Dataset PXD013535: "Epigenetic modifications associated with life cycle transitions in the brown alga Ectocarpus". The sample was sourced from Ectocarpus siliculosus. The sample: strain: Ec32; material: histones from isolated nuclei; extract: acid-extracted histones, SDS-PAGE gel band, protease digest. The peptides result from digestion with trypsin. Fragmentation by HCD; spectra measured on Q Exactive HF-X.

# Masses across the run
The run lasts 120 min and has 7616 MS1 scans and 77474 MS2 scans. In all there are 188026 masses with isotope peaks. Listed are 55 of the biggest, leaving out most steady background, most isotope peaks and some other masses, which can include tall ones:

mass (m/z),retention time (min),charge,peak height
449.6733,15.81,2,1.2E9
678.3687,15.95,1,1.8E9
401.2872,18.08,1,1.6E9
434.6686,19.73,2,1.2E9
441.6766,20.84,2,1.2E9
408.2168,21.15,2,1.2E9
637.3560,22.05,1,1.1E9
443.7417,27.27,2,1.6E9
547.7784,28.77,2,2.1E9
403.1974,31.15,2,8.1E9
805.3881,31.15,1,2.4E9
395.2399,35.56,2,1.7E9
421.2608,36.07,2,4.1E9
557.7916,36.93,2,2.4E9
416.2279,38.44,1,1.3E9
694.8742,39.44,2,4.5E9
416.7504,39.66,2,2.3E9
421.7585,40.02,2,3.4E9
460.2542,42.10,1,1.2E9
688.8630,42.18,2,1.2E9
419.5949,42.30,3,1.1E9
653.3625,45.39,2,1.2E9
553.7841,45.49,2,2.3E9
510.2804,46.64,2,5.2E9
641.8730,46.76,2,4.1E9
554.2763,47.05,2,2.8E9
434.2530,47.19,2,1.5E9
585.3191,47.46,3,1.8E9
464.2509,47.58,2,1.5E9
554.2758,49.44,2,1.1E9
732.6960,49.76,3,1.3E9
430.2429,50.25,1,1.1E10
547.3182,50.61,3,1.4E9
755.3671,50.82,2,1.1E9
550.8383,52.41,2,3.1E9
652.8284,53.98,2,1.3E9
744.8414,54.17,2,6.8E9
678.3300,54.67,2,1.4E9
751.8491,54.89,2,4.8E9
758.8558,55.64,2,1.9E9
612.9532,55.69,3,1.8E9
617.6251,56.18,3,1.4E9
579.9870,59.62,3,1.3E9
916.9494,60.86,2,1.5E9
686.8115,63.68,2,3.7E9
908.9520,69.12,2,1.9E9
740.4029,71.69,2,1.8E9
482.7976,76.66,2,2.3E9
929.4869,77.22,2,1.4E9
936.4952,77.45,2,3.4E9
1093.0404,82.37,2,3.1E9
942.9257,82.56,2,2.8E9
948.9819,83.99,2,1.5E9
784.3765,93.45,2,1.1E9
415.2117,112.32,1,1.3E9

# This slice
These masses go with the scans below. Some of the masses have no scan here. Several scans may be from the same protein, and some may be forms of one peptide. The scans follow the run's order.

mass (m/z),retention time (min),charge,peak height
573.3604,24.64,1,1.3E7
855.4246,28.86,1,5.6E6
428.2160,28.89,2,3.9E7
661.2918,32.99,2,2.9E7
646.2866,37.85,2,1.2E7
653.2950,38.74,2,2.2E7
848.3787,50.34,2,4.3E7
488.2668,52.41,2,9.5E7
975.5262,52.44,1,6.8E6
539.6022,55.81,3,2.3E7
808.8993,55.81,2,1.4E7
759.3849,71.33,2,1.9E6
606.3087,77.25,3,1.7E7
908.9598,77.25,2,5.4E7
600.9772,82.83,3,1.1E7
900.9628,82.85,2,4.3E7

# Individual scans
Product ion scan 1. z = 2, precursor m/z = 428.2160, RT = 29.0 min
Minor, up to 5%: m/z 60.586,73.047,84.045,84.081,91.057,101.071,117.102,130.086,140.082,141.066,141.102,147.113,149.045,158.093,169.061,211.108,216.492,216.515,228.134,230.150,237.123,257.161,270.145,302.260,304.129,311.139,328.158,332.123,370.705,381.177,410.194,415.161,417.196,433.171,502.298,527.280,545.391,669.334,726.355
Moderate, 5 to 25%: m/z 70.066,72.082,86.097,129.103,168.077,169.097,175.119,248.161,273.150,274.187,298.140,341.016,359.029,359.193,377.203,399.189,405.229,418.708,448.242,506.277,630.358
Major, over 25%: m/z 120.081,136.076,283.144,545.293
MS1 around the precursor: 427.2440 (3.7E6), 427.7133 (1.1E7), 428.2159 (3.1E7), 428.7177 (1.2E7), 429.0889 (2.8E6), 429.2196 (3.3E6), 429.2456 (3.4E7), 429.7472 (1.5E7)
Potential peptides:
* FYPAETK - 99%
Source protein: Phosphoglycerate kinase (Esi_0151_0005, D8LFP9)
Marked peaks: [(136.08, "immonium Y"), (120.08, "immonium F"), (283.14, "a(2)"), (545.29, "y(5)"), (273.15, "y(5)^2"), (298.14, "int(PAE)"), (248.16, "y(2)"), (169.10, "int(PA)"), (399.19, "int(PAET)"), (70.07, "immonium P"), (448.24, "y(4)"), (359.19, "y(3)-18"), (129.10, "y(1)-18"), (377.20, "y(3)"), (141.10, "int(PA-28)"), (147.11, "y(1)"), (84.05, "immonium E-18"), (527.28, "y(5)-18"), (311.14, "b(2)"), (84.08, "immonium K-17"), (230.15, "y(2)-18"), (130.09, "y(1)-17")]

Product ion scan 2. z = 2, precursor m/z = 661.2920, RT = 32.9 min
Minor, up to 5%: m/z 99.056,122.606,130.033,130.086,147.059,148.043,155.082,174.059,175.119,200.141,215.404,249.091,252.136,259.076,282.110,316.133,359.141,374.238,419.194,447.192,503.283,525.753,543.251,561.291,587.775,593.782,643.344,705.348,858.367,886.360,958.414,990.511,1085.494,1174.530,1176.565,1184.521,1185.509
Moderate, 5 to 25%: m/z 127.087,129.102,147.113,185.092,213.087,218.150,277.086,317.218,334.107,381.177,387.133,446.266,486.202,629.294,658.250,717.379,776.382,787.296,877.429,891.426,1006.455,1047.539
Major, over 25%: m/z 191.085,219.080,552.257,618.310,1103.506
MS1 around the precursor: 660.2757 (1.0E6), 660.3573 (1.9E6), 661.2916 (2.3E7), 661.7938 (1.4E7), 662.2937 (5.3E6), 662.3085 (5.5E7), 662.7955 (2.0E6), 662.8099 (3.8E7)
Potential peptides:
* M[Oxidation]APDC[Propionamide]VGDEVAK - 90%
Source protein: Phosphoglycerate kinase (Esi_0151_0005, D8LFP9)
Marked peaks: [(191.09, "a(2)"), (552.26, "y(10)^2"), (1103.51, "y(10)"), (219.08, "b(2)"), (618.31, "y(6)"), (891.43, "y(8)"), (218.15, "y(2)"), (1006.46, "y(9)"), (629.29, "precursor-64^2"), (717.38, "y(7)"), (147.11, "y(1)"), (387.13, "int(PDC[Propionamide])"), (213.09, "int(PD)"), (129.10, "y(1)-18"), (446.27, "y(4)"), (185.09, "int(PD-28)"), (317.22, "y(3)"), (658.25, "int(PDC[Propionamide]VGD)"), (486.20, "int(PDC[Propionamide]V)"), (587.78, "y(11)^2"), (130.09, "y(1)-17"), (155.08, "b(2)-64"), (543.25, "y(10)-18^2"), (316.13, "b(3)"), (561.29, "y(5)"), (252.14, "b(3)-64"), (200.14, "y(2)-18"), (1085.49, "y(10)-18")]

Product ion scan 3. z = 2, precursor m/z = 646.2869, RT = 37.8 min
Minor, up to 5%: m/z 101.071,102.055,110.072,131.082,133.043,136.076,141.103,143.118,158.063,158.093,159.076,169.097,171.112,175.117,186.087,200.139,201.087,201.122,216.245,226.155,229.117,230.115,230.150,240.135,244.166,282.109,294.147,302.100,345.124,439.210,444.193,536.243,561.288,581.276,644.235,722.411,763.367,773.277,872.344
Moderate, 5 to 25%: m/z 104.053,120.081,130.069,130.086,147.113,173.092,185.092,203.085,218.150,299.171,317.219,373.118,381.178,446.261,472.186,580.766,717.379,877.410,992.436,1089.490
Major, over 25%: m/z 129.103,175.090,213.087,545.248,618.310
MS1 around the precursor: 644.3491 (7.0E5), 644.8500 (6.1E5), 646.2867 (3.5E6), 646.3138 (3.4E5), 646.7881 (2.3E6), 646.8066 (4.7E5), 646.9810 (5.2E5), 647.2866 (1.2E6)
Relative to scan 2, the neutral mass is about 30.01 Da lighter. Recurring here: scan 2's y(1), y(2), y(3), y(4), y(5), y(6) and y(7).
Potential peptides:
* MAPDC[Carbamidomethyl]VGDEVAK - 99%
Source protein: Phosphoglycerate kinase (Esi_0151_0005, D8LFP9)
Marked peaks: [(545.25, "y(10)^2"), (175.09, "a(2)"), (618.31, "y(6)"), (213.09, "int(PD)"), (129.10, "y(1)-18"), (992.44, "y(9)"), (1089.49, "y(10)"), (147.11, "y(1)"), (373.12, "int(PDC[Carbamidomethyl])"), (877.41, "y(8)"), (203.09, "b(2)"), (218.15, "y(2)"), (717.38, "y(7)"), (185.09, "int(PD-28)"), (104.05, "immonium M"), (580.77, "y(11)^2"), (446.26, "y(4)"), (130.09, "y(1)-17"), (472.19, "int(PDC[Carbamidomethyl]V)"), (317.22, "y(3)"), (644.24, "int(PDC[Carbamidomethyl]VGD)"), (141.10, "int(AP-28)"), (102.06, "immonium E"), (169.10, "int(AP)"), (201.12, "y(2)-17"), (171.11, "int(VA)"), (536.24, "y(10)-18^2"), (561.29, "y(5)"), (200.14, "y(2)-18"), (229.12, "int(EV)"), (143.12, "int(VA-28)"), (133.04, "immonium C(cam)"), (439.21, "y(8)^2"), (302.10, "int(GDE)")]

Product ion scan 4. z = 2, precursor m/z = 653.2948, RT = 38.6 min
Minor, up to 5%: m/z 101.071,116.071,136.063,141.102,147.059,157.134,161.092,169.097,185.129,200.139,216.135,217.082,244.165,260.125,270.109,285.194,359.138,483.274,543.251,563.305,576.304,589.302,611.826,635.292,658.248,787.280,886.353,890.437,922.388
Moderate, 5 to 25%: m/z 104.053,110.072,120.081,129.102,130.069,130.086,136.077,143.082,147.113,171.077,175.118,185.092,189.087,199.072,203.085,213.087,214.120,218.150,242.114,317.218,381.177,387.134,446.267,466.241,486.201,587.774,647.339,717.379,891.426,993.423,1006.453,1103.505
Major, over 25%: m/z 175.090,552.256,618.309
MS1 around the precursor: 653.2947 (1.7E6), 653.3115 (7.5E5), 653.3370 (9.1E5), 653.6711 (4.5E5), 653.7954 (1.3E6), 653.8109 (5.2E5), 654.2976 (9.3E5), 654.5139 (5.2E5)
Against scan 3, this peptide measures about 14.02 Da heavier. The peaks in common include that scan's b(2), y(1), y(2), y(3), y(6) and y(7). Moved by the same mass, divided by the ion's charge: that scan's y(8) to 891.43, y(9) to 1006.45, y(10) to 1103.51, y(10)^2 to 552.26, y(11)^2 to 587.77.
Potential peptides:
* MAPDC[Propionamide]VGDEVAK - 75%
Source protein: Phosphoglycerate kinase (Esi_0151_0005, D8LFP9), if the peptide is right
Marked peaks: [(552.26, "y(10)^2"), (175.09, "a(2)"), (618.31, "y(6)"), (129.10, "y(1)-18"), (213.09, "int(PD)"), (147.11, "y(1)"), (891.43, "y(8)"), (1006.45, "y(9)"), (1103.51, "y(10)"), (218.15, "y(2)"), (203.09, "b(2)"), (387.13, "int(PDC[Propionamide])"), (717.38, "y(7)"), (185.09, "int(PD-28)"), (104.05, "immonium M"), (587.77, "y(11)^2"), (130.09, "y(1)-17"), (317.22, "y(3)"), (486.20, "int(PDC[Propionamide]V)"), (658.25, "int(PDC[Propionamide]VGD)"), (543.25, "y(10)-18^2"), (200.14, "y(2)-18"), (141.10, "int(AP-28)"), (169.10, "int(AP)")]

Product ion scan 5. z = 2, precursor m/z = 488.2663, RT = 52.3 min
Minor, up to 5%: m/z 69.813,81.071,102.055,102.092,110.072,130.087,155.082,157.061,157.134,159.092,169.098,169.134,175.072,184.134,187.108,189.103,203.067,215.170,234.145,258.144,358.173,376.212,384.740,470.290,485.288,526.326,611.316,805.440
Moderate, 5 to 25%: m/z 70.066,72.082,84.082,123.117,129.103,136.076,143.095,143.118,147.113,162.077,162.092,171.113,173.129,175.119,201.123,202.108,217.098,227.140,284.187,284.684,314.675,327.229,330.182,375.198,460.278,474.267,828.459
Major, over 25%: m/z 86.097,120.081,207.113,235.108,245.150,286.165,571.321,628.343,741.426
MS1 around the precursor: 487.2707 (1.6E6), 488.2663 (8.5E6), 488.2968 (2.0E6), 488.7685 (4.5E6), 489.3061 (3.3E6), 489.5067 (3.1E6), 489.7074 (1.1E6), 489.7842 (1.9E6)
Potential peptides:
* FSLGPVAER - 99%
Source protein: Phosphoglycerate kinase (Esi_0151_0005, D8LFP9)
Marked peaks: [(120.08, "immonium F"), (86.10, "immonium L/I"), (628.34, "y(6)"), (207.11, "a(2)"), (571.32, "y(5)"), (741.43, "y(7)"), (235.11, "b(2)"), (286.17, "y(5)^2"), (175.12, "y(1)"), (828.46, "y(8)"), (143.12, "int(LG-28)"), (70.07, "immonium P"), (375.20, "y(3)"), (217.10, "b(2)-18"), (173.13, "int(SL-28)"), (330.18, "b(3)-18"), (171.11, "int(LG)"), (201.12, "int(SL)"), (72.08, "immonium V"), (314.68, "y(6)^2"), (474.27, "y(4)"), (155.08, "int(GP)"), (611.32, "y(6)-17"), (102.06, "immonium E"), (258.14, "int(SLG)"), (358.17, "y(3)-17")]

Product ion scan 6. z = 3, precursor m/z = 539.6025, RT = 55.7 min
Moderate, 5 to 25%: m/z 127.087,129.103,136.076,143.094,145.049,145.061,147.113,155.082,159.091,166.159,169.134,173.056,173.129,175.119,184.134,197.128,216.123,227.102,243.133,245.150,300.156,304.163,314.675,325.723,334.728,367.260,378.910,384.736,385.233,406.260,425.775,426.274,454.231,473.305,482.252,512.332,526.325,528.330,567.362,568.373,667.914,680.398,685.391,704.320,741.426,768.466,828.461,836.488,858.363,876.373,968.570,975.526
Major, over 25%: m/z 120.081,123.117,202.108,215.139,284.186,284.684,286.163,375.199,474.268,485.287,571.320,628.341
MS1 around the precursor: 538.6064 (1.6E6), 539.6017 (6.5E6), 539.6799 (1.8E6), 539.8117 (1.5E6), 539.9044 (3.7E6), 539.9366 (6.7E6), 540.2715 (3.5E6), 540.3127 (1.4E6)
Compared with scan 5, the neutral mass is about 641.27 Da heavier. The peaks in common include scan 5's y(3), y(4), y(5), y(5)^2, y(6), y(6)^2, y(7) and y(8). Moved by the same mass: that scan's b(2) to 876.37 (b(8) here).
Potential peptides:
* DGPEDKFSLGPVAER - 99%
Source protein: Phosphoglycerate kinase (Esi_0151_0005, D8LFP9)
Marked peaks: [(628.34, "y(6)"), (571.32, "y(5)"), (375.20, "y(3)"), (286.16, "y(5)^2"), (474.27, "y(4)"), (120.08, "immonium F"), (175.12, "y(1)"), (876.37, "b(8)"), (314.68, "y(6)^2"), (858.36, "b(8)-18"), (482.25, "y(13)^3"), (828.46, "y(8)"), (741.43, "y(7)"), (300.16, "int(VAE)"), (145.06, "a(2)"), (304.16, "y(2)"), (173.06, "b(2)"), (975.53, "y(9)")]

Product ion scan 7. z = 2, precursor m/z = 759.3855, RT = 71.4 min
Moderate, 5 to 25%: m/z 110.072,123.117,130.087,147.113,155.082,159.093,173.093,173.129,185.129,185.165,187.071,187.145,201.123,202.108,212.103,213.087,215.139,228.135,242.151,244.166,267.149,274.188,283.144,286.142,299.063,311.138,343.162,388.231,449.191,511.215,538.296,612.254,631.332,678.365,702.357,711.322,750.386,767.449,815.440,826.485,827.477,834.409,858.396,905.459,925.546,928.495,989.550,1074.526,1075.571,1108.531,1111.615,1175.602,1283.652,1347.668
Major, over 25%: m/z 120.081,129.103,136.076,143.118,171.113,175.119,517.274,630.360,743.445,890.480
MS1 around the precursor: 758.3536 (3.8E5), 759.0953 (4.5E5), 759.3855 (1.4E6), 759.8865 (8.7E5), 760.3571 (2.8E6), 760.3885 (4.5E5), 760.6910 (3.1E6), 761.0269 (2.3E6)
Potential peptides:
* GLGDGEVM[Oxidation]LLENVR - 99%
Source protein: Phosphoglycerate kinase (Esi_0151_0005, D8LFP9)
Marked peaks: [(143.12, "a(2)"), (175.12, "y(1)"), (890.48, "y(7)"), (171.11, "b(2)"), (743.45, "y(6)"), (630.36, "y(5)"), (517.27, "y(4)"), (826.49, "y(7)-64"), (925.55, "y(8)-64"), (989.55, "y(8)"), (388.23, "y(3)"), (228.14, "b(3)"), (511.22, "b(6)-18"), (343.16, "b(4)"), (274.19, "y(2)"), (1111.62, "y(10)-64"), (1175.60, "y(10)"), (286.14, "int(LGD)"), (1347.67, "y(12)"), (750.39, "precursor-18^2")]

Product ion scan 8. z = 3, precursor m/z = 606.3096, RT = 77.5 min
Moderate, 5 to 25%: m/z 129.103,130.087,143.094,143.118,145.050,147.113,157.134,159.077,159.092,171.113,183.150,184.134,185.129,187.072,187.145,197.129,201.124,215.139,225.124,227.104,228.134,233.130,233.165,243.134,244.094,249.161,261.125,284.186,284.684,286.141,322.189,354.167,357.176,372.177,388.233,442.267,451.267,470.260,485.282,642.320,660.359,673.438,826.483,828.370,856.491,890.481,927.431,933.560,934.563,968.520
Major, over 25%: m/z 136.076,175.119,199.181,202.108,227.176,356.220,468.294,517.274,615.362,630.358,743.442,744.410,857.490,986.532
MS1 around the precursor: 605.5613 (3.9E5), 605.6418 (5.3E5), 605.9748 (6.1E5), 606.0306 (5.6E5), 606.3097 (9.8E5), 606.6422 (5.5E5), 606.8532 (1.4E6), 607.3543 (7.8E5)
Relative to scan 7, the neutral mass is about 299.15 Da heavier. Recurring here: scan 7's y(1), y(3), y(4), y(5), y(6) and y(7). Shifted by that mass: that scan's b(2) to 470.26 (b(5) here), b(4) to 642.32 (b(7) here).
Potential peptides:
* IADGLGDGEVM[Oxidation]LLENVR - 99%
Source protein: Phosphoglycerate kinase (Esi_0151_0005, D8LFP9)
Marked peaks: [(517.27, "y(4)"), (630.36, "y(5)"), (743.44, "y(6)"), (175.12, "y(1)"), (157.13, "a(2)"), (890.48, "y(7)"), (826.48, "y(7)-64"), (185.13, "b(2)"), (828.37, "b(9)"), (388.23, "y(3)"), (927.43, "b(10)"), (357.18, "b(4)"), (228.13, "int(GLG)"), (642.32, "b(7)"), (286.14, "int(DGL)"), (244.09, "int(ADG)"), (442.27, "a(5)"), (470.26, "b(5)")]
Likely co-fragmented peptide: LIELEFPPVR, charge 2, m/z 606.85; its peaks: b(2) 227.18, b(3) 356.22, y(4) 468.29, y(5) 615.36, y(6) 744.41, y(7) 857.49, y(8) 986.53

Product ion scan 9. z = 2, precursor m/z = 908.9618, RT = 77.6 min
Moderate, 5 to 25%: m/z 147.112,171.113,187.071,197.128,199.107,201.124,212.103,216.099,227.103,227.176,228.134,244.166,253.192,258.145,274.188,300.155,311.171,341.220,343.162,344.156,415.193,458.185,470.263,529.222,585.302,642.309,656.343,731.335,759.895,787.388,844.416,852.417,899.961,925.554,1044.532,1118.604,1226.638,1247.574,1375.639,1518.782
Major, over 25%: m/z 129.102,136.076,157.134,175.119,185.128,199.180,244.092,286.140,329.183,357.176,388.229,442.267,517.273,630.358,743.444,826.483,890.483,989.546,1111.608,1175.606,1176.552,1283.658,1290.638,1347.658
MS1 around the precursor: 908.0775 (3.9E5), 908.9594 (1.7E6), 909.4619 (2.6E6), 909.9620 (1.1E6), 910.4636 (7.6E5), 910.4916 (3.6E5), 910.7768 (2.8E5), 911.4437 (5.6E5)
Same neutral mass as scan 8, at another charge and at about the same time. Shared peaks include that scan's b(5), b(7), y(1), y(3), y(4), y(5), y(6) and y(7).
Potential peptides:
* IADGLGDGEVM[Oxidation]LLENVR - 99%
Source protein: Phosphoglycerate kinase (Esi_0151_0005, D8LFP9)
Marked peaks: [(1347.66, "y(12)"), (357.18, "b(4)"), (517.27, "y(4)"), (1283.66, "y(12)-64"), (890.48, "y(7)"), (1175.61, "y(10)"), (630.36, "y(5)"), (989.55, "y(8)"), (175.12, "y(1)"), (442.27, "a(5)"), (329.18, "a(4)"), (743.44, "y(6)"), (1111.61, "y(10)-64"), (286.14, "int(DGL)"), (388.23, "y(3)"), (199.18, "int(LL-28)"), (185.13, "b(2)"), (826.48, "y(7)-64"), (1290.64, "y(11)"), (244.09, "int(EN)"), (157.13, "a(2)"), (227.18, "int(LL)"), (1226.64, "y(11)-64"), (300.16, "b(3)"), (343.16, "int(ENV)"), (899.96, "precursor-18^2"), (274.19, "y(2)"), (216.10, "int(EN-28)"), (171.11, "int(GL)"), (228.13, "int(GLG)"), (187.07, "int(AD)"), (470.26, "b(5)"), (852.42, "y(16)^2"), (642.31, "b(7)")]

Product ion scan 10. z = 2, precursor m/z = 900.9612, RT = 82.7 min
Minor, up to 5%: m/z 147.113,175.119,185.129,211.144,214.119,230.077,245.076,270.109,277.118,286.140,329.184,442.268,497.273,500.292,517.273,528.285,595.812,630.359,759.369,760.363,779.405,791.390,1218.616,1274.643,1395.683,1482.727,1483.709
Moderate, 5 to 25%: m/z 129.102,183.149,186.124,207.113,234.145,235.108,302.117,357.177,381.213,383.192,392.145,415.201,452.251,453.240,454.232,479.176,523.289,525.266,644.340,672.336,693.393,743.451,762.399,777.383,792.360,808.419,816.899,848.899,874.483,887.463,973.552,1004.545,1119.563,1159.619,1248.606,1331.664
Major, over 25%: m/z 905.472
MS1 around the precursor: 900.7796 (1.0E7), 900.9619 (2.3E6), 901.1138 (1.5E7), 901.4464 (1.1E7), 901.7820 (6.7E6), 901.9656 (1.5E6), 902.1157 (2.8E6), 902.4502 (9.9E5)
Compared with scan 8, this peptide measures about 16.00 Da lighter. Shared peaks include scan 8's b(2), b(4), y(1), y(4) and y(5). Moved by the same mass: that scan's y(7) to 874.48.
Potential peptides:
* IADGLGDGEVMLLENVR - 99%
Source protein: Phosphoglycerate kinase (Esi_0151_0005, D8LFP9)
Marked peaks: [(1331.66, "y(12)"), (452.25, "b(5)-18"), (874.48, "y(7)"), (1159.62, "y(10)"), (973.55, "y(8)"), (357.18, "b(4)"), (630.36, "y(5)"), (1274.64, "y(11)"), (517.27, "y(4)"), (175.12, "y(1)"), (329.18, "a(4)"), (185.13, "b(2)"), (1395.68, "b(14)-18")]
Likely co-fragmented peptide: LPGM[Oxidation]LSFKDNVSFEDVPNGLAAFSK, charge 3, m/z 900.45; its peaks: y(1) 147.11, b(2) 211.14, y(2) 234.15, y(3) 381.21, b(4) 415.20, y(5) 523.29, b(5) 528.29, y(7) 693.39, b(11) 1218.62

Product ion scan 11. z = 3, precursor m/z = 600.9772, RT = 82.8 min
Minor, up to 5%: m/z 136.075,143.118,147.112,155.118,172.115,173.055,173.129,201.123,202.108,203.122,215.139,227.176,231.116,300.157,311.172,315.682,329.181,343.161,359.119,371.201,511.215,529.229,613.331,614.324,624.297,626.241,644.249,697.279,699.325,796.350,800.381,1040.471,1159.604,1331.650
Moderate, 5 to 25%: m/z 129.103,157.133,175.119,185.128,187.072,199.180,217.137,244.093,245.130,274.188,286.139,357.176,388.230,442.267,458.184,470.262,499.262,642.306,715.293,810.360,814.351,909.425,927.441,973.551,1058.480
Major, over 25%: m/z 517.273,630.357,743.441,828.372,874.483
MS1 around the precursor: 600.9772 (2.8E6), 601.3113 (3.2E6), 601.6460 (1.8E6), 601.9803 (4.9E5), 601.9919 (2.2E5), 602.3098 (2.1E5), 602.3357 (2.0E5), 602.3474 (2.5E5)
The same neutral mass as scan 10, at another charge and at about the same time. Shared peaks include scan 10's b(2), b(4), y(1), y(4), y(5), y(7), y(8) and y(10).
Potential peptides:
* IADGLGDGEVMLLENVR - 99%
Source protein: Phosphoglycerate kinase (Esi_0151_0005, D8LFP9)
Marked peaks: [(630.36, "y(5)"), (517.27, "y(4)"), (743.44, "y(6)"), (874.48, "y(7)"), (828.37, "b(9)"), (388.23, "y(3)"), (927.44, "b(10)"), (175.12, "y(1)"), (217.14, "int(ML-28)"), (357.18, "b(4)"), (973.55, "y(8)"), (157.13, "a(2)"), (810.36, "b(9)-18"), (185.13, "b(2)"), (199.18, "int(LL-28)"), (909.43, "b(10)-18"), (1058.48, "b(11)"), (286.14, "int(DGL)"), (470.26, "b(5)"), (187.07, "int(AD)"), (642.31, "b(7)"), (274.19, "y(2)"), (442.27, "a(5)"), (245.13, "int(ML)"), (244.09, "int(EN)"), (499.26, "y(4)-18"), (1040.47, "b(11)-18"), (203.12, "int(VM-28)"), (227.18, "int(LL)"), (343.16, "int(ENV)"), (300.16, "b(3)"), (371.20, "y(3)-17"), (315.68, "y(5)^2"), (329.18, "a(4)"), (173.06, "int(DG)"), (699.33, "b(8)"), (231.12, "int(VM)"), (613.33, "y(5)-17"), (800.38, "y(15)-17^2"), (1159.60, "y(10)"), (624.30, "b(7)-18"), (359.12, "int(GDGE)")]

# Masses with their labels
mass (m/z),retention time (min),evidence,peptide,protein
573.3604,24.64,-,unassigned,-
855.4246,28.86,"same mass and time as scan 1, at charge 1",FYPAETK,Phosphoglycerate kinase (D8LFP9)
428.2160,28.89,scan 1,FYPAETK,Phosphoglycerate kinase (D8LFP9)
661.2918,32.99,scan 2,M[Oxidation]APDC[Propionamide]VGDEVAK,Phosphoglycerate kinase (D8LFP9)
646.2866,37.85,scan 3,MAPDC[Carbamidomethyl]VGDEVAK,Phosphoglycerate kinase (D8LFP9)
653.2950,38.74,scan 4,MAPDC[Propionamide]VGDEVAK (uncertain),"Phosphoglycerate kinase (D8LFP9), if the peptide is right"
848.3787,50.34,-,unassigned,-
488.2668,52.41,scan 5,FSLGPVAER,Phosphoglycerate kinase (D8LFP9)
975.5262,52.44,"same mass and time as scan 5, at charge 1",FSLGPVAER,Phosphoglycerate kinase (D8LFP9)
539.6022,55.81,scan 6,DGPEDKFSLGPVAER,Phosphoglycerate kinase (D8LFP9)
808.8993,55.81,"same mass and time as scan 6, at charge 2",DGPEDKFSLGPVAER,Phosphoglycerate kinase (D8LFP9)
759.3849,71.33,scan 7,GLGDGEVM[Oxidation]LLENVR,Phosphoglycerate kinase (D8LFP9)
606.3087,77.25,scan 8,IADGLGDGEVM[Oxidation]LLENVR,Phosphoglycerate kinase (D8LFP9)
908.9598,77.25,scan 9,IADGLGDGEVM[Oxidation]LLENVR,Phosphoglycerate kinase (D8LFP9)
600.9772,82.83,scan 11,IADGLGDGEVMLLENVR,Phosphoglycerate kinase (D8LFP9)
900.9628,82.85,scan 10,IADGLGDGEVMLLENVR,Phosphoglycerate kinase (D8LFP9)

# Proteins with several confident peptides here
- Scans 1, 2, 3, 5, 6, 7, 8, 9, 10 and 11: 6 peptides of Phosphoglycerate kinase (Esi_0151_0005, D8LFP9). These scans cover residues 112-126 and 137-172 of its 444 residues. Scan 4 may belong here too.